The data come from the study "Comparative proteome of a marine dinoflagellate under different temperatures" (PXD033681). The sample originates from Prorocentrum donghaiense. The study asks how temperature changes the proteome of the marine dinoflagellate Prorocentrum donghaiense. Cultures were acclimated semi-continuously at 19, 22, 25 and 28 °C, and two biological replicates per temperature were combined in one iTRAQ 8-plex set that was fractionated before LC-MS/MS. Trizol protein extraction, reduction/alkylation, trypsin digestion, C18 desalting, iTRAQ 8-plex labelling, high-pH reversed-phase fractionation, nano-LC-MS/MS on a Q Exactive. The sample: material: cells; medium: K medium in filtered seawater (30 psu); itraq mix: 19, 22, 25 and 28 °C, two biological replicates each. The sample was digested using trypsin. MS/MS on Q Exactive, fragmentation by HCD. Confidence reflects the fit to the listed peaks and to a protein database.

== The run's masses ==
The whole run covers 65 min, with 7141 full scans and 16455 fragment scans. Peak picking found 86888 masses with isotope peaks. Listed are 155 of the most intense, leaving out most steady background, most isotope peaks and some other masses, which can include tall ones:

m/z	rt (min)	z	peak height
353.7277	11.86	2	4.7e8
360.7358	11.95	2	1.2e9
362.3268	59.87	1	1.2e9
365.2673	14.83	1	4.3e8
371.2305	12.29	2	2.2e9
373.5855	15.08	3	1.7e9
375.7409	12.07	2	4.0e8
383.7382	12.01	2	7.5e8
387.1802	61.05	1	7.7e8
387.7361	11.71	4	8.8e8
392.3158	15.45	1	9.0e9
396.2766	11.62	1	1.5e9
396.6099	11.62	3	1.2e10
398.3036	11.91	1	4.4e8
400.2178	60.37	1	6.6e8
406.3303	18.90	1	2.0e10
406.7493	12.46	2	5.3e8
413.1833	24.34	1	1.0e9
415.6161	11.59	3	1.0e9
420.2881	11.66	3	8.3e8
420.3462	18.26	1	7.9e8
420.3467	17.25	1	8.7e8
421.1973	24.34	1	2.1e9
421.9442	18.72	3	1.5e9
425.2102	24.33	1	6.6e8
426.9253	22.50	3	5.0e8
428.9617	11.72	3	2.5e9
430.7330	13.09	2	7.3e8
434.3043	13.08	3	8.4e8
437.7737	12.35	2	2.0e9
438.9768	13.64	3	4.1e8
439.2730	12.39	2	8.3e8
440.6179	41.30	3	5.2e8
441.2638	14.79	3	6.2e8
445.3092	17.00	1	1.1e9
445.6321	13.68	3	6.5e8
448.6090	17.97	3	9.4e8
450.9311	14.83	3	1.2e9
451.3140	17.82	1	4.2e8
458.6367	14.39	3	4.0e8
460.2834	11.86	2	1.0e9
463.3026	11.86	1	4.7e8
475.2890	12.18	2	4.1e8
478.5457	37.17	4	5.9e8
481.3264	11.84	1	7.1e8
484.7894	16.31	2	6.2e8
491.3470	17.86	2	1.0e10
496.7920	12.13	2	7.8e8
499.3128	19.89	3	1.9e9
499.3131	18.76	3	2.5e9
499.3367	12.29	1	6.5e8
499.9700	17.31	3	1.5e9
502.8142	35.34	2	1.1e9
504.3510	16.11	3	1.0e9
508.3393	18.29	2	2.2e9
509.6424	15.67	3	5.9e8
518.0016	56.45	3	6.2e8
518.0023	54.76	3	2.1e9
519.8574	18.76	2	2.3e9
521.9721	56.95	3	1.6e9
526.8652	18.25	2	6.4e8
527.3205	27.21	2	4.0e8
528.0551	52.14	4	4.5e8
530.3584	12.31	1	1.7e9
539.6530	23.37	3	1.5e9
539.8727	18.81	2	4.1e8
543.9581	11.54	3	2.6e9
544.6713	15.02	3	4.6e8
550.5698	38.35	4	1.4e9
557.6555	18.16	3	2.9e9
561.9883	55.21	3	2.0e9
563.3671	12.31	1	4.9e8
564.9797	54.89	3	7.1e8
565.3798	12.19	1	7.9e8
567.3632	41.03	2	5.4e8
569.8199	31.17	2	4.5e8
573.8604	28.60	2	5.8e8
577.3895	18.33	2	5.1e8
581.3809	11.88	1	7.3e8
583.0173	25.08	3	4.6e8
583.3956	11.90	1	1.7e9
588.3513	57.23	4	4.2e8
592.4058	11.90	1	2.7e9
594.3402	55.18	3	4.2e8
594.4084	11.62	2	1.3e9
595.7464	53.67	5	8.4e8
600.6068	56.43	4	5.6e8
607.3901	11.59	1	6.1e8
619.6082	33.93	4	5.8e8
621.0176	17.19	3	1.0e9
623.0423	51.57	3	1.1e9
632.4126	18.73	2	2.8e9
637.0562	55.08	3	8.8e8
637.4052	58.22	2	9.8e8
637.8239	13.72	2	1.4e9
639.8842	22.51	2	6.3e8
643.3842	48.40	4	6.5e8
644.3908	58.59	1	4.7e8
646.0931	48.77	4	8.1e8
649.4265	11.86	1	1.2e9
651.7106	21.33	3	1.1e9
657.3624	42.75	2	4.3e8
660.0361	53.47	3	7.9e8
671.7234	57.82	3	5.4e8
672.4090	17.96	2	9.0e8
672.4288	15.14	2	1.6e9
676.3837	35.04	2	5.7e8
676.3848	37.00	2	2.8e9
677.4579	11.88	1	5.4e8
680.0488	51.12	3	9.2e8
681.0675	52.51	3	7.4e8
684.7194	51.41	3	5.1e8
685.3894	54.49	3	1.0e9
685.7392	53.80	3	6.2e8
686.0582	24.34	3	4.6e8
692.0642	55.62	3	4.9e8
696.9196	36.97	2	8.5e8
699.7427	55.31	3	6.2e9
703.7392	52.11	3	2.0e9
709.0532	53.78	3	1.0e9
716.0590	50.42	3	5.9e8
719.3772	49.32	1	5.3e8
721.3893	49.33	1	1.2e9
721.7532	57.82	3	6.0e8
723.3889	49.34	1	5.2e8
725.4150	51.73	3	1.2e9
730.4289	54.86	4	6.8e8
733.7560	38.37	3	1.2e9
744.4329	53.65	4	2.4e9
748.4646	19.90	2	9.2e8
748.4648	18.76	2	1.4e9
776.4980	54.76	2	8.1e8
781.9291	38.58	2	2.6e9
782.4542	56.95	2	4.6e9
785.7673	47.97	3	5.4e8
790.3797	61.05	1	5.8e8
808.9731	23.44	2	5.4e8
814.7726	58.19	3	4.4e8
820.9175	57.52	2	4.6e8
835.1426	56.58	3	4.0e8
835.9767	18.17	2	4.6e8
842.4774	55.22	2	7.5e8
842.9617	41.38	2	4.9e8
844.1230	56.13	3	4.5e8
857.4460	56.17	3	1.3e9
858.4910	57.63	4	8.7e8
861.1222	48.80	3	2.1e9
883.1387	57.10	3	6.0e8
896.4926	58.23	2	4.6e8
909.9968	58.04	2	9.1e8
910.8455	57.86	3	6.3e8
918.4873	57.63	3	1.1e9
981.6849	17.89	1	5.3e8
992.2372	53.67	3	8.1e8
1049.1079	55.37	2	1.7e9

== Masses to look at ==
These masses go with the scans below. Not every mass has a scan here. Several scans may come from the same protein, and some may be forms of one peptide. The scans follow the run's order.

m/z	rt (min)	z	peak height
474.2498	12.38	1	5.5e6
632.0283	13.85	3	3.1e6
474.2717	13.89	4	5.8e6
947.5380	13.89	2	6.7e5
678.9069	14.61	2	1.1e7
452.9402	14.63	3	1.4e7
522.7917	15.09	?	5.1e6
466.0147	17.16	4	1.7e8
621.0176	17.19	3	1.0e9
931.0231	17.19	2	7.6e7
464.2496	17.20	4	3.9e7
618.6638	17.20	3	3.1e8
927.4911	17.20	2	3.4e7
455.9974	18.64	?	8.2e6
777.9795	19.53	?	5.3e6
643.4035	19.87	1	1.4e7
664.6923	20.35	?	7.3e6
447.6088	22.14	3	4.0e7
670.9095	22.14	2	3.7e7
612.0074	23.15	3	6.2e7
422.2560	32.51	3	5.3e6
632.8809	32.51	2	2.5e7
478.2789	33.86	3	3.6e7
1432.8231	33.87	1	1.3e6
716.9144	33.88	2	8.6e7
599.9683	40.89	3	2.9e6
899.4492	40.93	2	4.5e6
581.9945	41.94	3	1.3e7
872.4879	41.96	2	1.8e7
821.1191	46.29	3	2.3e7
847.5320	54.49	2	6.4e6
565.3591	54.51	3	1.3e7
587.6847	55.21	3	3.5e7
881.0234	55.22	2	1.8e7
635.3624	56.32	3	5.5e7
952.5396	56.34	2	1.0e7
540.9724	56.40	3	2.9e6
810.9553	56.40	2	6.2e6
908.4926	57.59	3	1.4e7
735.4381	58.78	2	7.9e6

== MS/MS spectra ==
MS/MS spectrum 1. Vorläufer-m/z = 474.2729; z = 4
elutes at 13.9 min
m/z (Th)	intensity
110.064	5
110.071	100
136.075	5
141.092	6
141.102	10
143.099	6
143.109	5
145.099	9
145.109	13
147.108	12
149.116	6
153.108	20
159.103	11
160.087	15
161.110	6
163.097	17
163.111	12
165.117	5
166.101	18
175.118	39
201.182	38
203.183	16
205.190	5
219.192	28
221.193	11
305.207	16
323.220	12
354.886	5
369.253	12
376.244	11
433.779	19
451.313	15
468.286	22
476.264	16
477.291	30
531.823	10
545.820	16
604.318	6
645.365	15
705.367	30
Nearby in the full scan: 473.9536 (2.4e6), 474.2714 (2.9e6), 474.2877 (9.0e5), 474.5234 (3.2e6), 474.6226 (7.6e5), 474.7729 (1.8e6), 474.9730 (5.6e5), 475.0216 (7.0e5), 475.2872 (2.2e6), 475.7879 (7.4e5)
Likeliest peptide: [iTRAQ8plex]-K[iTRAQ8plex]ESHVTQAVMR (confidence 99%)
Protein: Uncharacterized protein (PCOR1329_LOCUS62334, A0ABN9VY65, Prorocentrum cordatum)
Interpreted peaks: H immonium 110.071, y1 175.118, y6 705.367, b3^2+ 477.291, b3-H2O^2+ 468.286, b2^2+ 433.779, y4 476.264, b4^2+ 545.820, b1^2+ 369.253, y5 604.318

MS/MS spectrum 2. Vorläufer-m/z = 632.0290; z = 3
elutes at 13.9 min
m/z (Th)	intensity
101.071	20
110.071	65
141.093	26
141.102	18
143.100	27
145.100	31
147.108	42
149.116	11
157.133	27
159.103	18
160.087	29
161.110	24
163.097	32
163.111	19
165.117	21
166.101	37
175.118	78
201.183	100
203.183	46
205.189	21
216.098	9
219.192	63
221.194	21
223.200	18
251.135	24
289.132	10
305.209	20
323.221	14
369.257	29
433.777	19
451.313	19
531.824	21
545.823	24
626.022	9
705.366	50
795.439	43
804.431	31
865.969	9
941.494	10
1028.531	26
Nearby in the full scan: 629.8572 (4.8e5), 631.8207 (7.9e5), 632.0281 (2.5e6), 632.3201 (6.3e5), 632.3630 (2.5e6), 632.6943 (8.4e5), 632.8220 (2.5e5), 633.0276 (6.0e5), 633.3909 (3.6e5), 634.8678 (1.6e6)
Same neutral mass as scan 1, at another charge and at about the same time. Shared peaks include scan 1's b1^2+, b2^2+, b4^2+, y1 and y6.
Likeliest peptide: [iTRAQ8plex]-K[iTRAQ8plex]ESHVTQAVMR (confidence 99%)
Protein: Uncharacterized protein (PCOR1329_LOCUS62334, A0ABN9VY65, Prorocentrum cordatum)
Interpreted peaks: y1 175.118, H immonium 110.071, y6 705.366, y7 804.431, b1^2+ 369.257, y9 1028.531, b4^2+ 545.823, tag ion 305.209, Q immonium 101.071, b2^2+ 433.777, y2-NH3 289.132, y8 941.494, p-H2O^3+ 626.022

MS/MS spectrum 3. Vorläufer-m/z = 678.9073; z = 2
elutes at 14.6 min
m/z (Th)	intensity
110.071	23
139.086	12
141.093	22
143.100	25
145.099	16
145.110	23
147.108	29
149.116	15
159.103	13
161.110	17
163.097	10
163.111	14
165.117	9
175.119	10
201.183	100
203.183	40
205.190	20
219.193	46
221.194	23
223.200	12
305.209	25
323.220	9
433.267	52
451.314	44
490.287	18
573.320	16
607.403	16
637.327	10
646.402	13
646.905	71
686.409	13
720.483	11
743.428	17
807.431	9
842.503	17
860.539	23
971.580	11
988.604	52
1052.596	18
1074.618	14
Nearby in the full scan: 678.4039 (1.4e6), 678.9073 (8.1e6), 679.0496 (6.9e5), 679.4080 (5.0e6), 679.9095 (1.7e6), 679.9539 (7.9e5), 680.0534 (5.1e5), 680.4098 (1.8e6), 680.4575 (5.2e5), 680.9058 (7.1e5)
Likeliest peptide: [iTRAQ8plex]-QGM[Oxidation]LGVK[iTRAQ8plex] (confidence 99%)
Protein: 40S ribosomal protein S3 (PCOR1329_LOCUS20157, A0ABN9RFS7, Prorocentrum cordatum)
Interpreted peaks: p-CH4SO^2+ 646.905, b1 433.267, y1 451.314, tag ion 305.209, y6-CH4SO 860.539, b2 490.287, b5-CH4SO 743.428, y3 607.403, b4-CH4SO 686.409, y4 720.483, b3 637.327, b5 807.431

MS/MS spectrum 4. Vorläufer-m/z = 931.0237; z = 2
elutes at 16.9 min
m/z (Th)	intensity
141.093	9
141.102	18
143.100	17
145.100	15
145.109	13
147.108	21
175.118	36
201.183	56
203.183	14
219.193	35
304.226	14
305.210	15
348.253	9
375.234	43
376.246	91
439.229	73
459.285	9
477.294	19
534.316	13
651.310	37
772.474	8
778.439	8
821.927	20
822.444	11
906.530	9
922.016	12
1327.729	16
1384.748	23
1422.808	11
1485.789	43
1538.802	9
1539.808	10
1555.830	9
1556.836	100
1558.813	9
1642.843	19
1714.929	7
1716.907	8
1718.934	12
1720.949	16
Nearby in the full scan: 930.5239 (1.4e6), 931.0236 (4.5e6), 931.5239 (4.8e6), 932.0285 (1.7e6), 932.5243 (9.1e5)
Likeliest peptide: [iTRAQ8plex]-ATGPFK[iTRAQ8plex]PDTYR (confidence 99%)
Protein: a variant or close relative of Adenosylhomocysteinase (PCOR1329_LOCUS9639, A0ABN9Q852, Prorocentrum cordatum)
Interpreted peaks: b1 376.246, y3 439.229, y10 1485.789, y5 651.310, y1 175.118, y9 1384.748, b2 477.294, y8 1327.729, tag ion 305.210, b3 534.316, p-H2O^2+ 922.016, b8 1422.808, b2-H2O 459.285, a1 348.253, b5 778.439

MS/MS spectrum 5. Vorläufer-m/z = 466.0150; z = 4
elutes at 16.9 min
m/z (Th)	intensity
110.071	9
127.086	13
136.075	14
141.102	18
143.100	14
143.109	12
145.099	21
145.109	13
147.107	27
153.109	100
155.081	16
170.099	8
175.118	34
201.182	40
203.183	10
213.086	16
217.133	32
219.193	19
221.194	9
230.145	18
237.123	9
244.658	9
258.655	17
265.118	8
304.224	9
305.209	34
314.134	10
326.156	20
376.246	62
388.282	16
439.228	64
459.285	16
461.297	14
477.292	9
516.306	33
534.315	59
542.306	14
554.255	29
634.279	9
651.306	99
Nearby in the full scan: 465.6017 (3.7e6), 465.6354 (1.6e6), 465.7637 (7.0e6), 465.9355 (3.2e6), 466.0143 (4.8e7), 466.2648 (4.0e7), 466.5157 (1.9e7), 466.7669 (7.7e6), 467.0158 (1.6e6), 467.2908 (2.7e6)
The same neutral mass as scan 4, at another charge and at about the same time. Shared peaks include scan 4's b1, b2, b3, y1, y3 and y5.
Likeliest peptide: [iTRAQ8plex]-ATGPFK[iTRAQ8plex]PDTYR (confidence 99%)
Protein: a variant or close relative of Adenosylhomocysteinase (PCOR1329_LOCUS9639, A0ABN9Q852, Prorocentrum cordatum)
Interpreted peaks: y5 651.306, y3 439.228, b1 376.246, b3 534.315, tag ion 305.209, y1 175.118, b3-H2O 516.306, y4 554.255, y5^2+ 326.156, GP internal 155.081, PD internal 213.086, b2-H2O 459.285, y6^2+ 542.306, Y immonium 136.075, GP-CO internal 127.086, PDT internal 314.134, b2 477.292, TY-CO internal 237.123, y5-NH3 634.279, TY internal 265.118

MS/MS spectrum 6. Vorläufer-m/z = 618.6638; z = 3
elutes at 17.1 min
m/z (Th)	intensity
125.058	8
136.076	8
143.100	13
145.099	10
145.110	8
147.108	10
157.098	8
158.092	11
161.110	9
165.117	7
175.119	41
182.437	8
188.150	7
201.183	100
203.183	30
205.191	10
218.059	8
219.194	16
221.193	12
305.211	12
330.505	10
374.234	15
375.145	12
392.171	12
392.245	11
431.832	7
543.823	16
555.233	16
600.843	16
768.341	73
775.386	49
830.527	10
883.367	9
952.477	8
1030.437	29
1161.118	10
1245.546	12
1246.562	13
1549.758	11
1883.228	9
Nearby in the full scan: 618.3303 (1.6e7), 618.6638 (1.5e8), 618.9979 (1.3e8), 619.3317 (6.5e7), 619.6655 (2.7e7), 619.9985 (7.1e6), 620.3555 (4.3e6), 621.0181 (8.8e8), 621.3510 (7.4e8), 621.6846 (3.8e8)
Likeliest peptide: [iTRAQ8plex]-SK[iTRAQ8plex]FDNVYGC[Carbamidomethyl]R (confidence 99%)
Protein: Adenosylhomocysteinase (PCOR1329_LOCUS9639, A0ABN9Q852, Prorocentrum cordatum)
Interpreted peaks: y6 768.341, y1 175.119, y8 1030.437, b5^2+ 600.843, b4^2+ 543.823, y4 555.233, y3 392.171, y3-NH3 375.145, tag ion 305.211, y1-NH3 158.092, b1 392.245, y7 883.367, Y immonium 136.076

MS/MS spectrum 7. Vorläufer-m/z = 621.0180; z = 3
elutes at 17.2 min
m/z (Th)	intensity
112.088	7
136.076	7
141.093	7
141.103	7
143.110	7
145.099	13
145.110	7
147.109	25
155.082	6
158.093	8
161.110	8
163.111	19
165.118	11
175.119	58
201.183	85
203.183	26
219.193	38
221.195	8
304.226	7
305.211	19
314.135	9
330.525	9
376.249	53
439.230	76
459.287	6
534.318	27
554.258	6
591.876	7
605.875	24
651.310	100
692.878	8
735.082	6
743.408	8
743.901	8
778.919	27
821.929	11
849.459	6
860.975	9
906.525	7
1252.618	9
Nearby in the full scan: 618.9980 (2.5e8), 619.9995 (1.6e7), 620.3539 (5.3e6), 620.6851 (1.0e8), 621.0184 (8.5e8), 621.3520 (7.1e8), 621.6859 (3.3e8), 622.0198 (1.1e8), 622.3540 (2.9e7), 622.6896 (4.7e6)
Same neutral mass as scan 4, in a different charge state and at about the same time. Shared peaks include scan 4's b1, b3, y1, y3 and y5.
Likeliest peptide: [iTRAQ8plex]-ATGPFK[iTRAQ8plex]PDTYR (confidence 99%)
Protein: a variant or close relative of Adenosylhomocysteinase (PCOR1329_LOCUS9639, A0ABN9Q852, Prorocentrum cordatum)
Interpreted peaks: y5 651.310, y3 439.230, y1 175.119, b1 376.249, b3 534.318, b6^2+ 605.875, tag ion 305.211, PDT internal 314.135, y9^2+ 692.878, y1-NH3 158.093, y10^2+ 743.408, R-NH3 immonium 112.088, Y immonium 136.076, b2-H2O 459.287, GP internal 155.082, y4 554.258

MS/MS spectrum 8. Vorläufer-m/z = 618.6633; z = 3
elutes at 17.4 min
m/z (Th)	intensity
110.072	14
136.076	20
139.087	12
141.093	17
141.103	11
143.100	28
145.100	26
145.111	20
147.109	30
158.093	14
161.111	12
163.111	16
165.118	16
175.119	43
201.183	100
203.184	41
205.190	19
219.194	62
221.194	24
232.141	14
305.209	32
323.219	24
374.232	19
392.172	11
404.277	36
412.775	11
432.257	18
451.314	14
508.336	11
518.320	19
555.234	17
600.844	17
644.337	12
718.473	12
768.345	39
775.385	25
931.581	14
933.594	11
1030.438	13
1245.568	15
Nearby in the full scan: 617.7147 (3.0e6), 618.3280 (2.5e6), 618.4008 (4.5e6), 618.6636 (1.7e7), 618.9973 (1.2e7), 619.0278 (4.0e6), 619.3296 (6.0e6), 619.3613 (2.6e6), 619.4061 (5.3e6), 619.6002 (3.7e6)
Same precursor as scan 6 and at about the same time. Recurring here: scan 6's b5^2+, y1, y3, y4, y6 and y8.
Likeliest peptide: [iTRAQ8plex]-SK[iTRAQ8plex]FDNVYGC[Carbamidomethyl]R (confidence 99%)
Protein: Adenosylhomocysteinase (PCOR1329_LOCUS9639, A0ABN9Q852, Prorocentrum cordatum)
Interpreted peaks: y1 175.119, y6 768.345, Y immonium 136.076, y4 555.234, b5^2+ 600.844, y1-NH3 158.093, y8 1030.438, y3 392.172, b2^2+ 412.775

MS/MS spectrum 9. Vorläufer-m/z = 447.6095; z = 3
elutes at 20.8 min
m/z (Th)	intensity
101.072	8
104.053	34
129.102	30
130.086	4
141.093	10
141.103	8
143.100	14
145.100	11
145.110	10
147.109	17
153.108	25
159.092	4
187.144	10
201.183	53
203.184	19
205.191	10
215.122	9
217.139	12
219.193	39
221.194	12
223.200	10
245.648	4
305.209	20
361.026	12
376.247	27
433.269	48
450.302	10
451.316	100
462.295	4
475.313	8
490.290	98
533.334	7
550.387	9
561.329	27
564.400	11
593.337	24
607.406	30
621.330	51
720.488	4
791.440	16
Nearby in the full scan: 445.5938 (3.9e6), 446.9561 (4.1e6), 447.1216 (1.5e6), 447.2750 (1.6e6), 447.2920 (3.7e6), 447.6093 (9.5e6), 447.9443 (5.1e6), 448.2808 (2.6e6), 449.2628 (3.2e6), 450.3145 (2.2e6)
Relative to scan 3, the neutral mass is about 15.99 Da lighter. Recurring here: scan 3's b1, b2, y1, y3 and y4. Moved by the same mass: scan 3's b3 to 621.330, b5 to 791.440.
Likeliest peptide: [iTRAQ8plex]-QGMLGVK[iTRAQ8plex] (confidence 99%)
Protein: 40S ribosomal protein S3 (PCOR1329_LOCUS20157, A0ABN9RFS7, Prorocentrum cordatum)
Interpreted peaks: y1 451.316, b2 490.290, b3 621.330, b1 433.269, M immonium 104.053, y3 607.406, a3 593.337, tag ion 305.209, b5 791.440, y2 550.387, Q immonium 101.072, y4 720.488, a2 462.295

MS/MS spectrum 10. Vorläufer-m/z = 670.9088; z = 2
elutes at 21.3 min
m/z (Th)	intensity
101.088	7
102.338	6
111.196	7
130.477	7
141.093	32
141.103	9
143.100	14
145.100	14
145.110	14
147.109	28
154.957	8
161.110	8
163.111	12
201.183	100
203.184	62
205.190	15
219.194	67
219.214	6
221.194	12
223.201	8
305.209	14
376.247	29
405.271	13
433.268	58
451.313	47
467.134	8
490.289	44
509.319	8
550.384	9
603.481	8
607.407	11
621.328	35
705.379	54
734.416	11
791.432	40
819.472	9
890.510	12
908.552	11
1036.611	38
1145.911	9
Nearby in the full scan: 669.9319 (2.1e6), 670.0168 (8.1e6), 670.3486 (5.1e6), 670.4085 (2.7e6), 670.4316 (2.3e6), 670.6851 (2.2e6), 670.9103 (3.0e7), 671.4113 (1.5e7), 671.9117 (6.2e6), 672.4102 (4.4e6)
Same neutral mass as scan 9, at another charge. Recurring here: that scan's b1, b2, b3, b5, y1, y2 and y3.
Likeliest peptide: [iTRAQ8plex]-QGMLGVK[iTRAQ8plex] (confidence 99%)
Protein: 40S ribosomal protein S3 (PCOR1329_LOCUS20157, A0ABN9RFS7, Prorocentrum cordatum)
Interpreted peaks: b1 433.268, y1 451.313, b2 490.289, b5 791.432, b3 621.328, tag ion 305.209, a1 405.271, b6 890.510, y6 908.552, y3 607.407, b4 734.416, y2 550.384

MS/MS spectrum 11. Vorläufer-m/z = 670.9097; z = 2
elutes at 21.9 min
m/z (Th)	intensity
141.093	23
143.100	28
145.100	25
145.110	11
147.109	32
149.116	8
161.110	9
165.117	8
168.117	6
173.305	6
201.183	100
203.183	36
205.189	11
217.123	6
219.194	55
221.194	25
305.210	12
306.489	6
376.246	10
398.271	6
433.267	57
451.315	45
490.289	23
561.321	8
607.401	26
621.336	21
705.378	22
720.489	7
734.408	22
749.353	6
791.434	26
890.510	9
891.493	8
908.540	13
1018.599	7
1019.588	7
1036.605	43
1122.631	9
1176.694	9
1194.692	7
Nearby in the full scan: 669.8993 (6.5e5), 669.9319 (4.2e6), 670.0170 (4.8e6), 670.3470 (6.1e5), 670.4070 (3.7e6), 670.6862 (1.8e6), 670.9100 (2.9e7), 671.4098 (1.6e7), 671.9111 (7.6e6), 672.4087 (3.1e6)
Same precursor as scan 10. Shared peaks include that scan's b2, b3, b4, b5, b6, y1, y3 and y6.
Likeliest peptide: [iTRAQ8plex]-QGMLGVK[iTRAQ8plex] (confidence 99%)
Protein: 40S ribosomal protein S3 (PCOR1329_LOCUS20157, A0ABN9RFS7, Prorocentrum cordatum)
Interpreted peaks: b1 433.267, y1 451.315, b5 791.434, y3 607.401, b2 490.289, b4 734.408, b3 621.336, y6 908.540, tag ion 305.210, b6 890.510, y4 720.489

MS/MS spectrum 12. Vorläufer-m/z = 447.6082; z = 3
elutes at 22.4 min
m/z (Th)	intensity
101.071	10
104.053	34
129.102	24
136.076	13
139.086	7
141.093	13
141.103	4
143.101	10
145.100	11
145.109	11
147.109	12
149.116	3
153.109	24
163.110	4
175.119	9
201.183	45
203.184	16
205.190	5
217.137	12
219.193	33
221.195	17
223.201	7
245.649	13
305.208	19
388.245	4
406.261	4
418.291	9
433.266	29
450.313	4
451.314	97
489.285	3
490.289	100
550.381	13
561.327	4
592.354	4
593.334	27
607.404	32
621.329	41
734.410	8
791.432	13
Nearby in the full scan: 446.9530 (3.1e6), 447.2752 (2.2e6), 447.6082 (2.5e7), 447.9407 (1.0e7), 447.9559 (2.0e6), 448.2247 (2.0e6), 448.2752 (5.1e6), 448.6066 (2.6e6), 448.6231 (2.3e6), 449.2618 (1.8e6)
Same neutral mass as scan 10, in a different charge state. Shared peaks include scan 10's b1, b2, b3, b4, b5, y1, y2 and y3.
Likeliest peptide: [iTRAQ8plex]-QGMLGVK[iTRAQ8plex] (confidence 99%)
Protein: 40S ribosomal protein S3 (PCOR1329_LOCUS20157, A0ABN9RFS7, Prorocentrum cordatum)
Interpreted peaks: b2 490.289, y1 451.314, b3 621.329, M immonium 104.053, y3 607.404, b1 433.266, a3 593.334, tag ion 305.208, y2 550.381, b5 791.432, Q immonium 101.071, b4 734.410

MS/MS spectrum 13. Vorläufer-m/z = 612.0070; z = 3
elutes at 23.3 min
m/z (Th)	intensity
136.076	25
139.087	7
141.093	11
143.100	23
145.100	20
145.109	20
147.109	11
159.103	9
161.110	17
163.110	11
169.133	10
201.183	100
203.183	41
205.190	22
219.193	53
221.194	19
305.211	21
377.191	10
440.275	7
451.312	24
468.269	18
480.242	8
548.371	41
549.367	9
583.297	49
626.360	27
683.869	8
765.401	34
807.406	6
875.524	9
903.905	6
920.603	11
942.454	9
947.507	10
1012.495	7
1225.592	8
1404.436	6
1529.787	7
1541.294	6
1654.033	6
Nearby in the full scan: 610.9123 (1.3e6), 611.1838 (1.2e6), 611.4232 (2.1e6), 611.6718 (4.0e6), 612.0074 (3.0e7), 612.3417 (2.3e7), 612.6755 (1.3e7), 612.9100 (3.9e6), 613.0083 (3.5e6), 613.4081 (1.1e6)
Likeliest peptide: [iTRAQ8plex]-YDYGRPVMPK[iTRAQ8plex] (confidence 80%); or something else (confidence 20%)
Protein: Uncharacterized protein (PCOR1329_LOCUS60788, A0ABN9VTZ3, Prorocentrum cordatum), if the peptide is right
Interpreted peaks: b2 583.297, y2 548.371, y8^2+ 626.360, Y immonium 136.076, y1 451.312, tag ion 305.211, b1 468.269, YGR internal 377.191, b5-NH3 942.454, y5 875.524, b5^2+ 480.242, y9^2+ 683.869, a1 440.275

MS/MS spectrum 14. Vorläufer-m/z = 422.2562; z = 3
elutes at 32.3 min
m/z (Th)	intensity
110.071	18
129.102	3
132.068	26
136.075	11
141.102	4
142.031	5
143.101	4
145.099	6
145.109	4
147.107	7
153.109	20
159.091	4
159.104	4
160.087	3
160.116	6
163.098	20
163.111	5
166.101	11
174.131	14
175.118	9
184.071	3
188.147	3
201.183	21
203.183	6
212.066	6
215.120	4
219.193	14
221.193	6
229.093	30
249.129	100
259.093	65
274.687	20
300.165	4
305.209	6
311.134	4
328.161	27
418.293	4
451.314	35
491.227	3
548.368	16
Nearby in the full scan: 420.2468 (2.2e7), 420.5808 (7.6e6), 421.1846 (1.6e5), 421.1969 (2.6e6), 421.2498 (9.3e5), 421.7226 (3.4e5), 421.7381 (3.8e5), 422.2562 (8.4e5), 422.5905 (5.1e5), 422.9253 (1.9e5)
Likeliest peptide: NNVYLLPK[iTRAQ8plex] (confidence 98%)
Protein: Adenosylhomocysteinase (PCOR1329_LOCUS9639, A0ABN9Q852, Prorocentrum cordatum)
Interpreted peaks: y1 451.314, b2 229.093, b3 328.161, y2^2+ 274.687, y2 548.368, Y immonium 136.075, b2-NH3 212.066, tag ion 305.209, b3-NH3 311.134, a3 300.165, b4 491.227

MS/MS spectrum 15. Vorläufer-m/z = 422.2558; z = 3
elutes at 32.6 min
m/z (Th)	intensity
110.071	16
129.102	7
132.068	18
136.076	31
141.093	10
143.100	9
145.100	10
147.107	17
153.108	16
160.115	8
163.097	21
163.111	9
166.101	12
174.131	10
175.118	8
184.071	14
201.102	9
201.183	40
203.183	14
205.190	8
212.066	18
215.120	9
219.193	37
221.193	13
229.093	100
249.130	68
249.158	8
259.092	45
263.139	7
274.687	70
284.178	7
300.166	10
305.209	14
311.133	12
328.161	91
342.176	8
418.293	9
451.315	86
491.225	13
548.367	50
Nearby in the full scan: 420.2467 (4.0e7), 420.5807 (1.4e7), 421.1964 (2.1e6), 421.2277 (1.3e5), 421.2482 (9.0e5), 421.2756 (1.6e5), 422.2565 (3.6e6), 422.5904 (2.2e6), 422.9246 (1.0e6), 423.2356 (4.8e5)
The same precursor as scan 14 and at about the same time. Recurring here: that scan's b2, b3, b4, y1, y2 and y2^2+.
Likeliest peptide: NNVYLLPK[iTRAQ8plex] (confidence 98%)
Protein: Adenosylhomocysteinase (PCOR1329_LOCUS9639, A0ABN9Q852, Prorocentrum cordatum)
Interpreted peaks: b2 229.093, b3 328.161, y1 451.315, y2^2+ 274.687, y2 548.367, Y immonium 136.076, b2-NH3 212.066, tag ion 305.209, b4 491.225, b3-NH3 311.133, a3 300.166, VY internal 263.139

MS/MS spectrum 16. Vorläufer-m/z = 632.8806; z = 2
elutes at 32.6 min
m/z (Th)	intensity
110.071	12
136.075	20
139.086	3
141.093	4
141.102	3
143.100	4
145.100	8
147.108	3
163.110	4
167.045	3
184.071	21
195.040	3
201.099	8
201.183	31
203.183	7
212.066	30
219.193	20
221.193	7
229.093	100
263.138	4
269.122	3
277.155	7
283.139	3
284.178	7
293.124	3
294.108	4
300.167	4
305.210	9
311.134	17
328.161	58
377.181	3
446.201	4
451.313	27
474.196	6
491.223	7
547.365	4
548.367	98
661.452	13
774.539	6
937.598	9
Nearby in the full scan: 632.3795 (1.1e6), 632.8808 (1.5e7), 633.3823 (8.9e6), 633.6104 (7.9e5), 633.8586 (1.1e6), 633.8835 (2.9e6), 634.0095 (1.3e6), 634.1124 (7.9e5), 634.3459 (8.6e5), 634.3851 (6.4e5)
The same neutral mass as scan 14, at another charge and at about the same time. The peaks in common include scan 14's b2, b3, b4, y1 and y2.
Likeliest peptide: NNVYLLPK[iTRAQ8plex] (confidence 99%)
Protein: Adenosylhomocysteinase (PCOR1329_LOCUS9639, A0ABN9Q852, Prorocentrum cordatum)
Interpreted peaks: b2 229.093, y2 548.367, b3 328.161, b2-NH3 212.066, y1 451.313, Y immonium 136.075, b3-NH3 311.134, y3 661.452, y5 937.598, tag ion 305.210, a2 201.099, YL internal 277.155, b4 491.223, y4 774.539, b4-NH3 474.196, VY internal 263.138, a3 300.167, NVY internal 377.181

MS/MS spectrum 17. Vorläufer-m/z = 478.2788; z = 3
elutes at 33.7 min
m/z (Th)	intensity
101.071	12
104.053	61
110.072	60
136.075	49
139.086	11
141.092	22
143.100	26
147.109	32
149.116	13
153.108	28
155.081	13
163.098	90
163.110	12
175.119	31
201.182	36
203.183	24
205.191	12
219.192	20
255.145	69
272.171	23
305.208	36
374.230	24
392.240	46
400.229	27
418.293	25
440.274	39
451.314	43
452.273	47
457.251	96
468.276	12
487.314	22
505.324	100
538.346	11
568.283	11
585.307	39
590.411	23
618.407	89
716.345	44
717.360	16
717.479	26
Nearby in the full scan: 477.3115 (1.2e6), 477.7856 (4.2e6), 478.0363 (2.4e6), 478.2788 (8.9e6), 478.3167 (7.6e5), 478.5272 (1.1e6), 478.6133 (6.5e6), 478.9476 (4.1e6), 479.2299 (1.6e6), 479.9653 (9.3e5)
Likeliest peptide: [iTRAQ8plex]-SLLVMQGGAPR (confidence 99%)
Protein: EF-hand domain-containing protein (PCOR1329_LOCUS76909, A0ABN9XMU2, Prorocentrum cordatum)
Interpreted peaks: b2 505.324, y5 457.251, b3 618.407, y2-NH3 255.145, M immonium 104.053, b1 392.240, y7 716.345, y6 585.307, y1 175.119, y4 400.229, b4 717.479, y2 272.171, a3 590.411, b2-H2O 487.314, Q immonium 101.071, y6-NH3 568.283

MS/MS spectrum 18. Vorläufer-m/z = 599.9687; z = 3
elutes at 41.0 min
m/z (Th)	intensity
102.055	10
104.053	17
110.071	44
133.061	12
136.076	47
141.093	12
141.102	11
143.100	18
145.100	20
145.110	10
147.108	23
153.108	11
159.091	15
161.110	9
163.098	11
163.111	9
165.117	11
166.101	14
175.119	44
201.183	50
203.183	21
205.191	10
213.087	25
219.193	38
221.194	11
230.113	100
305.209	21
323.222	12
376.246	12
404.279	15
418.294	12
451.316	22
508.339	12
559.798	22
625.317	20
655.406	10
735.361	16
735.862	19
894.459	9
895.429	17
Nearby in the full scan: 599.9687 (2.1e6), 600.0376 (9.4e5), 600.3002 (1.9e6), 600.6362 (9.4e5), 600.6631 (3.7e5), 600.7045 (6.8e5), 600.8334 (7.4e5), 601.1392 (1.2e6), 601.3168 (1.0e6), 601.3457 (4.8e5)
Likeliest peptide: [iTRAQ8plex]-SDRPGGLMMYGVPN (confidence 85%); or something else (confidence 15%)
Protein: Glutamine amidotransferase type-2 domain-containing protein (PCOR1329_LOCUS29592, A0ABN9SHM4, Prorocentrum cordatum)
Interpreted peaks: y2 230.113, Y immonium 136.076, y2-NH3 213.087, b8^2+ 559.798, tag ion 305.209, b9^2+ 625.317, b11^2+ isotope 735.862, M immonium 104.053, b11^2+ 735.361, y1 133.061

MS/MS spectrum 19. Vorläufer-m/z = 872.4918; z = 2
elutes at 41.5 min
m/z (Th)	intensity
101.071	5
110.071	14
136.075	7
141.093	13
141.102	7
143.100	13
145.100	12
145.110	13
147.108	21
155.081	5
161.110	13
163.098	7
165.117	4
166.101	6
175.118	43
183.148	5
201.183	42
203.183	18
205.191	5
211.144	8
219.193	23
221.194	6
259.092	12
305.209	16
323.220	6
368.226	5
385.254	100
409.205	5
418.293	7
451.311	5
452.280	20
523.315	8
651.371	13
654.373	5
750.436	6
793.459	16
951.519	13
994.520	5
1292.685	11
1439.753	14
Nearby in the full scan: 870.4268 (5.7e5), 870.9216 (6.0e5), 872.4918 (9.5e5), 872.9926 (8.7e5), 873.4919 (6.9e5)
Likeliest peptide: [iTRAQ8plex]-FAQVSNPPVDPIR (confidence 90%)
Protein: Glutamine amidotransferase type-2 domain-containing protein (PCOR1329_LOCUS29592, A0ABN9SHM4, Prorocentrum cordatum)
Interpreted peaks: y3 385.254, y1 175.118, b1 452.280, y7 793.459, tag ion 305.209, b11-NH3 1439.753, b6 951.519, b3 651.371, y12 1292.685, PI internal 211.144, b2 523.315, b4 750.436, Q immonium 101.071, PPVD internal 409.205, y3-NH3 368.226, y9 994.520, PI-CO internal 183.148

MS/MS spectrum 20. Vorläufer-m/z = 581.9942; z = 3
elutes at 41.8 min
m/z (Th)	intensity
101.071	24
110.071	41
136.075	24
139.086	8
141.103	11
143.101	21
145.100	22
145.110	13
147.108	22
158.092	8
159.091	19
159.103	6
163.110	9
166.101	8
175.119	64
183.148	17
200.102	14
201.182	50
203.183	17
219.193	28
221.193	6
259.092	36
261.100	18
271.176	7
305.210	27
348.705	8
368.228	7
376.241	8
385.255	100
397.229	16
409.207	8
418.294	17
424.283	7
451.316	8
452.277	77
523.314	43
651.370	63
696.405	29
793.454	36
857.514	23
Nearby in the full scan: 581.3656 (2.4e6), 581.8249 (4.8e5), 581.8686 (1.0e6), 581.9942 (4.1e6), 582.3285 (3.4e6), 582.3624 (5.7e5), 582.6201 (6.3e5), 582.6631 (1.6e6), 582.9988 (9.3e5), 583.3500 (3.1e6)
Same neutral mass as scan 19, at another charge and at about the same time. Recurring here: scan 19's b1, b2, b3, y1, y3 and y7.
Likeliest peptide: [iTRAQ8plex]-FAQVSNPPVDPIR (confidence 99%)
Protein: Glutamine amidotransferase type-2 domain-containing protein (PCOR1329_LOCUS29592, A0ABN9SHM4, Prorocentrum cordatum)
Interpreted peaks: y3 385.255, b1 452.277, y1 175.119, b3 651.370, b2 523.314, y7 793.454, y6 696.405, tag ion 305.210, Q immonium 101.071, y7^2+ 397.229, AQ internal 200.102, y6^2+ 348.705, PPVD internal 409.207, y1-NH3 158.092, y2-NH3 271.176, y3-NH3 368.228, a1 424.283

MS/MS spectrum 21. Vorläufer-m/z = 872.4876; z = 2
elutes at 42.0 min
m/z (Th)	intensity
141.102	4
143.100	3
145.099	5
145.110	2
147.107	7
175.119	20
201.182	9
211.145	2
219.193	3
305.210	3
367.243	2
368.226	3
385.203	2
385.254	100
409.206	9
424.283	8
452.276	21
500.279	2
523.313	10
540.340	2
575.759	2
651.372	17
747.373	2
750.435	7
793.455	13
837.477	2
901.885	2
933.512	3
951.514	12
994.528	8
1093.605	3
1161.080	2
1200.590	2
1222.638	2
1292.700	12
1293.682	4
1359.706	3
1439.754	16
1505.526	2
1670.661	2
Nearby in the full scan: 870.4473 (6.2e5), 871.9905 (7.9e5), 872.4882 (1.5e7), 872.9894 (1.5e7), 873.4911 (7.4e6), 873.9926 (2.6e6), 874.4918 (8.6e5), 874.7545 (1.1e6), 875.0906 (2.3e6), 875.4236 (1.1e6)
The same neutral mass as scan 20, at another charge and at about the same time. Recurring here: that scan's b1, b2, b3, y1, y3 and y7.
Likeliest peptide: [iTRAQ8plex]-FAQVSNPPVDPIR (confidence 99%)
Protein: Glutamine amidotransferase type-2 domain-containing protein (PCOR1329_LOCUS29592, A0ABN9SHM4, Prorocentrum cordatum)
Interpreted peaks: y3 385.254, b1 452.276, y1 175.119, b3 651.372, b11-NH3 1439.754, y7 793.455, b6 951.514, y12 1292.700, b2 523.313, PPVD internal 409.206, a1 424.283, y9 994.528, b4 750.435, y3-NH3 368.226, tag ion 305.210, y10 1093.605, b10 1359.706, b6-H2O 933.512, y3-H2O 367.243, y4 500.279, PI internal 211.145, b5 837.477

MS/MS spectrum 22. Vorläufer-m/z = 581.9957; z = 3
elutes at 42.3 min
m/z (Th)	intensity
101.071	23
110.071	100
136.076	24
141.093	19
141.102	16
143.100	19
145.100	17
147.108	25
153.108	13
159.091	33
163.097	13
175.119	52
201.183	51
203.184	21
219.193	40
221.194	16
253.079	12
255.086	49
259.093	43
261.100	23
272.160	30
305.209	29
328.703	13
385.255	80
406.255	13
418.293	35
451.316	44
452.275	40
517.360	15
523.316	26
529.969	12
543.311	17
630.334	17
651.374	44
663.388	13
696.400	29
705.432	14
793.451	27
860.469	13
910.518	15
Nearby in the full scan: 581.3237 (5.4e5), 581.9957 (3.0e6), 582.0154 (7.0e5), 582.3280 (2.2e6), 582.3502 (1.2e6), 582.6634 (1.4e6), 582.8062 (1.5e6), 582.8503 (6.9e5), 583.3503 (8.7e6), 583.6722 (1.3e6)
Same neutral mass as scan 19, in a different charge state. Recurring here: that scan's b1, b2, b3, y1, y3 and y7.
Likeliest peptide: [iTRAQ8plex]-FAQVSNPPVDPIR (confidence 99%)
Protein: Glutamine amidotransferase type-2 domain-containing protein (PCOR1329_LOCUS29592, A0ABN9SHM4, Prorocentrum cordatum)
Interpreted peaks: y3 385.255, y1 175.119, b3 651.374, b1 452.275, tag ion 305.209, y6 696.400, y7 793.451, b2 523.316, Q immonium 101.071

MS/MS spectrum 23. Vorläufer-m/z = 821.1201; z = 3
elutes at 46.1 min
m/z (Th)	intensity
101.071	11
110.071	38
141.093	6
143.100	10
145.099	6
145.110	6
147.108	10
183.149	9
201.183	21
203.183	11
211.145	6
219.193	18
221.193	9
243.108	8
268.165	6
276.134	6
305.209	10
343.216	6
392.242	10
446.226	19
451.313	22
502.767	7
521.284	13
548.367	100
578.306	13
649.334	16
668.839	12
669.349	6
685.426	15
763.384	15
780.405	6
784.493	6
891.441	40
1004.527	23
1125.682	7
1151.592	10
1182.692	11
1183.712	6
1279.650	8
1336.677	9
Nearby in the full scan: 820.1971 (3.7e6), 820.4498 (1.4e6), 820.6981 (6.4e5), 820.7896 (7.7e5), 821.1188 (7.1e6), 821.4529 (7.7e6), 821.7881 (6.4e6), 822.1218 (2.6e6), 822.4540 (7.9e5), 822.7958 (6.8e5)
Likeliest peptide: [iTRAQ8plex]-SEQNVIVGNVC[Carbamidomethyl]LYGATK[iTRAQ8plex] at M+1 (confidence 70%); or something else (confidence 30%)
Protein: Glutamine amidotransferase type-2 domain-containing protein (PCOR1329_LOCUS29592, A0ABN9SHM4, Prorocentrum cordatum), if the peptide is right
Interpreted peaks: y1 451.313, b4 763.384, b2 521.284, Q immonium 101.071, b1 392.242, tag ion 305.209

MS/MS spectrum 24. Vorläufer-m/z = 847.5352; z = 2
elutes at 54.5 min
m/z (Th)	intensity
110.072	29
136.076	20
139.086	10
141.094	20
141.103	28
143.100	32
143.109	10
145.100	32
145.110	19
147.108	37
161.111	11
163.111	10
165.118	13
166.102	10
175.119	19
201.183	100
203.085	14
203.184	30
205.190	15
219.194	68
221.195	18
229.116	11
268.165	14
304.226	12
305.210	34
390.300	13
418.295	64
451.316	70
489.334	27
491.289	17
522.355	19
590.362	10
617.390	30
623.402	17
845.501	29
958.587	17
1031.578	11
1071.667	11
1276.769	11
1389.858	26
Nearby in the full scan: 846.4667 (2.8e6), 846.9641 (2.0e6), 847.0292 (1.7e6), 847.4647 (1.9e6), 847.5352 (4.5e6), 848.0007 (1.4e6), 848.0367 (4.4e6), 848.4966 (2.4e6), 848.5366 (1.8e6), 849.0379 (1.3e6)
Likeliest peptide: [iTRAQ8plex]-LAQIDLLTAK[iTRAQ8plex] (confidence 99%)
Protein: Adenosylhomocysteinase (PCOR1329_LOCUS9639, A0ABN9Q852, Prorocentrum cordatum)
Interpreted peaks: y1 451.316, b1 418.295, tag ion 305.210, b3 617.390, b5 845.501, b2 489.334, y2 522.355, b6 958.587, y3 623.402, a1 390.300, y9 1276.769, b7 1071.667

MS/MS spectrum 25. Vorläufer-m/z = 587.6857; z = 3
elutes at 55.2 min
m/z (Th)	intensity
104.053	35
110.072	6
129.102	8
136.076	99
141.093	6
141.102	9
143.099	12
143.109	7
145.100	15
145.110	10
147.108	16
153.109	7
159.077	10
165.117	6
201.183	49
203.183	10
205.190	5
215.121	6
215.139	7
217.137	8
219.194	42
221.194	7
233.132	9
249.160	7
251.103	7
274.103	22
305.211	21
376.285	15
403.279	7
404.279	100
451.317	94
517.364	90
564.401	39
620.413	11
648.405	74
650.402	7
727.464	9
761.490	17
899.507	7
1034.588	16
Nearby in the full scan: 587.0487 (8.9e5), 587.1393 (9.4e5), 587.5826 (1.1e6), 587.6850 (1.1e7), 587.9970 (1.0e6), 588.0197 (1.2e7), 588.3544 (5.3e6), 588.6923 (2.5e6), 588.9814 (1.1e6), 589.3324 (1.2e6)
Likeliest peptide: [iTRAQ8plex]-VIMITGDYLK[iTRAQ8plex] (confidence 99%)
Protein: P-type Ca(2+) transporter (PCOR1329_LOCUS32788, A0ABN9SUV8, Prorocentrum cordatum)
Interpreted peaks: b1 404.279, Y immonium 136.076, y1 451.317, b2 517.364, b3 648.405, y2 564.401, M immonium 104.053, TGD internal 274.103, tag ion 305.211, b4 761.490, b7 1034.588, a1 376.285, a3 620.413, TG internal 159.077, y3 727.464, IT internal 215.139, y5 899.507

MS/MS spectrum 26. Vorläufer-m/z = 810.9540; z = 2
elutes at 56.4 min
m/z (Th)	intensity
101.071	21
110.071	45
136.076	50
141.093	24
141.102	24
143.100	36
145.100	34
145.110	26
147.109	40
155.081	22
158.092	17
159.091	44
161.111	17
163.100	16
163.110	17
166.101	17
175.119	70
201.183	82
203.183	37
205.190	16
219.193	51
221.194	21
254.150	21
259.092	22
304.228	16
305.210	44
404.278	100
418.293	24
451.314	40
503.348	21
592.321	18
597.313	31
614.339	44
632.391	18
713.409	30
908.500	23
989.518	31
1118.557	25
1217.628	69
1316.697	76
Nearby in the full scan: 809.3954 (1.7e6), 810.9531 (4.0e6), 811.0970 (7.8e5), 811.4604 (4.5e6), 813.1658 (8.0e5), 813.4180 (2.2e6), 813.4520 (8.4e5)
Likeliest peptide: [iTRAQ8plex]-VVEFEVPGVWR (confidence 99%)
Protein: Uncharacterized protein (PCOR1329_LOCUS3999, A0ABN9PQ48, Prorocentrum cordatum)
Interpreted peaks: b1 404.278, y1 175.119, y10 1217.628, y5 614.339, tag ion 305.210, W immonium 159.091, y5-NH3 597.313, y8 989.518, y6 713.409, y9 1118.557, b5 908.500, b2 503.348, VPG internal 254.150, b3 632.391, y1-NH3 158.092

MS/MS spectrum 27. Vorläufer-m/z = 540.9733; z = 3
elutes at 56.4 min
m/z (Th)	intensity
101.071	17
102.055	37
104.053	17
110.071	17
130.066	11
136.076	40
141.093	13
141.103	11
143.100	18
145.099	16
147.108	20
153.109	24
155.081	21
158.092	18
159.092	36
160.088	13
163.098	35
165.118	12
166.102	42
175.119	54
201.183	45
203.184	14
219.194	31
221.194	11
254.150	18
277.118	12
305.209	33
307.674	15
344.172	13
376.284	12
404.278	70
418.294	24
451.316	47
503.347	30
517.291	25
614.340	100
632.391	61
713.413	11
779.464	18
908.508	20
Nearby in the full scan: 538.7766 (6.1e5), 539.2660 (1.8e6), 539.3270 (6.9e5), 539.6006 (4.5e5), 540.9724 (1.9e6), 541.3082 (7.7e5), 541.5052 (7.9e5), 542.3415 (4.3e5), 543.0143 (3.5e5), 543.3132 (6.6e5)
Same neutral mass as scan 26, at another charge and at about the same time. Shared peaks include scan 26's b1, b2, b3, b5, y1, y5 and y6.
Likeliest peptide: [iTRAQ8plex]-VVEFEVPGVWR (confidence 99%)
Protein: Uncharacterized protein (PCOR1329_LOCUS3999, A0ABN9PQ48, Prorocentrum cordatum)
Interpreted peaks: y5 614.340, b1 404.278, b3 632.391, y1 175.119, E immonium 102.055, W immonium 159.092, b2 503.347, y4 517.291, PG internal 155.081, b5 908.508, VPG internal 254.150, b4 779.464, y1-NH3 158.092, y5^2+ 307.674, y2-NH3 344.172, a1 376.284, EF internal 277.118, y6 713.413

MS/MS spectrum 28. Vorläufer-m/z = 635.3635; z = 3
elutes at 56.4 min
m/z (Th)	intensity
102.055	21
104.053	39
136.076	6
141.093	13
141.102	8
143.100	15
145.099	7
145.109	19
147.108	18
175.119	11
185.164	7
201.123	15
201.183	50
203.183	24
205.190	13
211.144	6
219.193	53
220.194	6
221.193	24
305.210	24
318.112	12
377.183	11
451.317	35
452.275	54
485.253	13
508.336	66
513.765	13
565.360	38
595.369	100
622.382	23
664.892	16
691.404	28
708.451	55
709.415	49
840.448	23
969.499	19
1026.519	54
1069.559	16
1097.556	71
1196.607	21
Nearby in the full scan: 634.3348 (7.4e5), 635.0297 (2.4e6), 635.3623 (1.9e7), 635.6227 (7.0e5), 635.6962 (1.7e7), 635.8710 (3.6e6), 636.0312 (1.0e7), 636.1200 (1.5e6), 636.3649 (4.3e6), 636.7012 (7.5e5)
Likeliest peptide: [iTRAQ8plex]-FLGSMEGAVLSGK[iTRAQ8plex] (confidence 99%)
Protein: Amine oxidase (PCOR1329_LOCUS6237, A0ABN9PY27, Prorocentrum cordatum)
Interpreted peaks: y3 595.369, b8 1097.556, y2 508.336, y4 708.451, b1 452.275, b7 1026.519, b4 709.415, M immonium 104.053, b2 565.360, y1 451.317, b4-H2O 691.404, tag ion 305.210, b5 840.448, b3 622.382, E immonium 102.055, b9 1196.607, b6 969.499, a8 1069.559, LS internal 201.123, MEG internal 318.112

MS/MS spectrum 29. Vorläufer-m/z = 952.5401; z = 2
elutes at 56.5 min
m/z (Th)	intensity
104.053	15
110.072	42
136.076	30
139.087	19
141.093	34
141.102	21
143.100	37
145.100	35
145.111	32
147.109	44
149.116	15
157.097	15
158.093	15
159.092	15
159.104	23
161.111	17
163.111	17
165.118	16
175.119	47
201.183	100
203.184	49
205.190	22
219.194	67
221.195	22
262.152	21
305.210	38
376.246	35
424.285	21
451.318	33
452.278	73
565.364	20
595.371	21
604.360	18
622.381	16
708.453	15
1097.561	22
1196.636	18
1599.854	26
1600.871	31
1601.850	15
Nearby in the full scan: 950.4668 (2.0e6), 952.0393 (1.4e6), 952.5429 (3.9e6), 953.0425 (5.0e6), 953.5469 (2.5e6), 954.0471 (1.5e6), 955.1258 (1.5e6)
The same neutral mass as scan 28, at another charge and at about the same time. Recurring here: scan 28's b1, b2, b3, b8, y1, y3 and y4.
Likeliest peptide: [iTRAQ8plex]-FLGSMEGAVLSGK[iTRAQ8plex] (confidence 99%)
Protein: Amine oxidase (PCOR1329_LOCUS6237, A0ABN9PY27, Prorocentrum cordatum)
Interpreted peaks: b1 452.278, tag ion 305.210, y1 451.318, b8 1097.561, y3 595.371, a1 424.285, b2 565.364, b9 1196.636, b3 622.381, y4 708.453, M immonium 104.053

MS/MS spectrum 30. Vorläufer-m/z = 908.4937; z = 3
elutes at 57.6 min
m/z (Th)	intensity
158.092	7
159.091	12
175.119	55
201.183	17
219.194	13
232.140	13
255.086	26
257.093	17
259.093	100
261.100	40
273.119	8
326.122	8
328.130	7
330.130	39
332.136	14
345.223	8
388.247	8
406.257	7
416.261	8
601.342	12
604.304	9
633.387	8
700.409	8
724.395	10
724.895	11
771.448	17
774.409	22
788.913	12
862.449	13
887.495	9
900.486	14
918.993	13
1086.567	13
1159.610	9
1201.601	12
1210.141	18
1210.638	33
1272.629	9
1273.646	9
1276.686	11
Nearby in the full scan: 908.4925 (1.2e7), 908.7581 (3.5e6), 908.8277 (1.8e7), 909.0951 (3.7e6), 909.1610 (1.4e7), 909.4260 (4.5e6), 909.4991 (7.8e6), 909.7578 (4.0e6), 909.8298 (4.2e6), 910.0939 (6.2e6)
Likeliest peptide: [iTRAQ8plex]-TLNVARPEFDEFLIGLGGSLDR (confidence 90%)
Protein: Uncharacterized protein (PCOR1329_LOCUS81733, A0ABN9Y1U4, Prorocentrum cordatum)
Interpreted peaks: y1 175.119, y8 774.409, b12^2+ 862.449, b13^2+ 918.993, b11^2+ 788.913, b10^2+ isotope 724.895, y12 1276.686, b10^2+ 724.395, y6 604.304, y9 887.495, y21^2+ 1159.610, y2-NH3 273.119, b3 633.387, b1 406.257, y1-NH3 158.092

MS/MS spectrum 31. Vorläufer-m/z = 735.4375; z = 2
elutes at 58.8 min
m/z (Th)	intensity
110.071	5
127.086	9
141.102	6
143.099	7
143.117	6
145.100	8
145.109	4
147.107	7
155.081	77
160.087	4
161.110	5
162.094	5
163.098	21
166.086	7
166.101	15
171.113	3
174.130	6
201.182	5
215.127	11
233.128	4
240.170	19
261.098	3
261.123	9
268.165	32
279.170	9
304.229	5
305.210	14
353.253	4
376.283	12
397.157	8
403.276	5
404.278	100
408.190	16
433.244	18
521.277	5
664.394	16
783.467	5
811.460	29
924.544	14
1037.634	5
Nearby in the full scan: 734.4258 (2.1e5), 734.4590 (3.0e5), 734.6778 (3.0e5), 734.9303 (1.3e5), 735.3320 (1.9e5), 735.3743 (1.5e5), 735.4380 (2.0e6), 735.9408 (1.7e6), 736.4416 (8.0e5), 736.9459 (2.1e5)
Likeliest peptide: [iTRAQ8plex]-VPYFILPGIF (confidence 99%)
Protein: Uncharacterized protein (PCOR1329_LOCUS11985, A0ABN9QKS6, Prorocentrum cordatum)
Interpreted peaks: b1 404.278, LPG internal 268.165, b4 811.460, y4 433.244, PYF internal 408.190, b3 664.394, tag ion 305.210, b5 924.544, a1 376.283, y2 279.170, y1 166.086, b6 1037.634, PYFI internal 521.277, a4 783.467

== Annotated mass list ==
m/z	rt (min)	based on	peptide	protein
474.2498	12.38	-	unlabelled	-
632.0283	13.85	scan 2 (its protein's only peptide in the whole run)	[iTRAQ8plex]-K[iTRAQ8plex]ESHVTQAVMR	Uncharacterized protein (A0ABN9VY65) (rests on one peptide)
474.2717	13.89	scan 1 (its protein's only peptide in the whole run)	[iTRAQ8plex]-K[iTRAQ8plex]ESHVTQAVMR	Uncharacterized protein (A0ABN9VY65) (rests on one peptide)
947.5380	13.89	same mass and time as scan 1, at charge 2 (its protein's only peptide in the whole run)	[iTRAQ8plex]-K[iTRAQ8plex]ESHVTQAVMR	Uncharacterized protein (A0ABN9VY65) (rests on one peptide)
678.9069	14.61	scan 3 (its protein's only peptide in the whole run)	[iTRAQ8plex]-QGM[Oxidation]LGVK[iTRAQ8plex]	40S ribosomal protein S3 (A0ABN9RFS7) (rests on one peptide)
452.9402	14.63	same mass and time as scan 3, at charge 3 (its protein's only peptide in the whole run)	[iTRAQ8plex]-QGM[Oxidation]LGVK[iTRAQ8plex]	40S ribosomal protein S3 (A0ABN9RFS7) (rests on one peptide)
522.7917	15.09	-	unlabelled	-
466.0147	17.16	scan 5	[iTRAQ8plex]-ATGPFK[iTRAQ8plex]PDTYR	a variant or close relative of Adenosylhomocysteinase (A0ABN9Q852)
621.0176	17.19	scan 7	[iTRAQ8plex]-ATGPFK[iTRAQ8plex]PDTYR	a variant or close relative of Adenosylhomocysteinase (A0ABN9Q852)
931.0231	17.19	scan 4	[iTRAQ8plex]-ATGPFK[iTRAQ8plex]PDTYR	a variant or close relative of Adenosylhomocysteinase (A0ABN9Q852)
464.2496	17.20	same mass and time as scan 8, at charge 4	[iTRAQ8plex]-SK[iTRAQ8plex]FDNVYGC[Carbamidomethyl]R	Adenosylhomocysteinase (A0ABN9Q852)
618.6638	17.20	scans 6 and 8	[iTRAQ8plex]-SK[iTRAQ8plex]FDNVYGC[Carbamidomethyl]R	Adenosylhomocysteinase (A0ABN9Q852)
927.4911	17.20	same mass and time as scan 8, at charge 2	[iTRAQ8plex]-SK[iTRAQ8plex]FDNVYGC[Carbamidomethyl]R	Adenosylhomocysteinase (A0ABN9Q852)
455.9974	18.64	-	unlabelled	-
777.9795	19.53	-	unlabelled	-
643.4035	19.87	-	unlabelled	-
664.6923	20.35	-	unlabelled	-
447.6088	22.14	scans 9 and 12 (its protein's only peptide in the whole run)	[iTRAQ8plex]-QGMLGVK[iTRAQ8plex]	40S ribosomal protein S3 (A0ABN9RFS7) (rests on one peptide)
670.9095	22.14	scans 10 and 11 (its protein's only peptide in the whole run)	[iTRAQ8plex]-QGMLGVK[iTRAQ8plex]	40S ribosomal protein S3 (A0ABN9RFS7) (rests on one peptide)
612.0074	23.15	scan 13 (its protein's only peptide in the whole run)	[iTRAQ8plex]-YDYGRPVMPK[iTRAQ8plex] (uncertain)	Uncharacterized protein (A0ABN9VTZ3), if the peptide is right (rests on one peptide)
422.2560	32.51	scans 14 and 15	NNVYLLPK[iTRAQ8plex]	Adenosylhomocysteinase (A0ABN9Q852)
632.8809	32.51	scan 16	NNVYLLPK[iTRAQ8plex]	Adenosylhomocysteinase (A0ABN9Q852)
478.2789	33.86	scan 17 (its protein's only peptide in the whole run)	[iTRAQ8plex]-SLLVMQGGAPR	EF-hand domain-containing protein (A0ABN9XMU2) (rests on one peptide)
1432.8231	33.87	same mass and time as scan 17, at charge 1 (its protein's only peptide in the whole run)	[iTRAQ8plex]-SLLVMQGGAPR	EF-hand domain-containing protein (A0ABN9XMU2) (rests on one peptide)
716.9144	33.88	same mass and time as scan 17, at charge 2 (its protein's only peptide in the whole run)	[iTRAQ8plex]-SLLVMQGGAPR	EF-hand domain-containing protein (A0ABN9XMU2) (rests on one peptide)
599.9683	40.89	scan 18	[iTRAQ8plex]-SDRPGGLMMYGVPN	Glutamine amidotransferase type-2 domain-containing protein (A0ABN9SHM4)
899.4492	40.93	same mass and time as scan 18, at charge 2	[iTRAQ8plex]-SDRPGGLMMYGVPN	Glutamine amidotransferase type-2 domain-containing protein (A0ABN9SHM4)
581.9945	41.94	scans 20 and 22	[iTRAQ8plex]-FAQVSNPPVDPIR	Glutamine amidotransferase type-2 domain-containing protein (A0ABN9SHM4)
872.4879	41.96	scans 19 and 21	[iTRAQ8plex]-FAQVSNPPVDPIR	Glutamine amidotransferase type-2 domain-containing protein (A0ABN9SHM4)
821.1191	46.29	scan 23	[iTRAQ8plex]-SEQNVIVGNVC[Carbamidomethyl]LYGATK[iTRAQ8plex] at M+1 (uncertain)	Glutamine amidotransferase type-2 domain-containing protein (A0ABN9SHM4), if the peptide is right
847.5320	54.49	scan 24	[iTRAQ8plex]-LAQIDLLTAK[iTRAQ8plex]	Adenosylhomocysteinase (A0ABN9Q852)
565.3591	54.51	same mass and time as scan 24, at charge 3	[iTRAQ8plex]-LAQIDLLTAK[iTRAQ8plex]	Adenosylhomocysteinase (A0ABN9Q852)
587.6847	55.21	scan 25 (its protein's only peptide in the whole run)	[iTRAQ8plex]-VIMITGDYLK[iTRAQ8plex]	P-type Ca(2+) transporter (A0ABN9SUV8) (rests on one peptide)
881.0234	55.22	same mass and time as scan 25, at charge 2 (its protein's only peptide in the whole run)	[iTRAQ8plex]-VIMITGDYLK[iTRAQ8plex]	P-type Ca(2+) transporter (A0ABN9SUV8) (rests on one peptide)
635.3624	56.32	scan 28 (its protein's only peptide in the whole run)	[iTRAQ8plex]-FLGSMEGAVLSGK[iTRAQ8plex]	Amine oxidase (A0ABN9PY27) (rests on one peptide)
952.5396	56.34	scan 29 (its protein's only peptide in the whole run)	[iTRAQ8plex]-FLGSMEGAVLSGK[iTRAQ8plex]	Amine oxidase (A0ABN9PY27) (rests on one peptide)
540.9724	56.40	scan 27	[iTRAQ8plex]-VVEFEVPGVWR	Uncharacterized protein (A0ABN9PQ48)
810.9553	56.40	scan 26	[iTRAQ8plex]-VVEFEVPGVWR	Uncharacterized protein (A0ABN9PQ48)
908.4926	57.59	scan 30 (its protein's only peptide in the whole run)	[iTRAQ8plex]-TLNVARPEFDEFLIGLGGSLDR	Uncharacterized protein (A0ABN9Y1U4) (rests on one peptide)
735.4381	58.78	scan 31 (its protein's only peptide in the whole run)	[iTRAQ8plex]-VPYFILPGIF	Uncharacterized protein (A0ABN9QKS6) (rests on one peptide)

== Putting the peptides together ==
- Scans 4, 5, 6, 7, 8, 14, 15, 16 and 24: 4 peptides of Adenosylhomocysteinase (PCOR1329_LOCUS9639, A0ABN9Q852, Prorocentrum cordatum) or of its close relatives.
- Scans 18, 19, 20, 21 and 22: 2 peptides of Glutamine amidotransferase type-2 domain-containing protein (PCOR1329_LOCUS29592, A0ABN9SHM4, Prorocentrum cordatum). These scans cover residues 561-573 and 1808-1821 of its 1898 residues. Scan 23 may belong here too.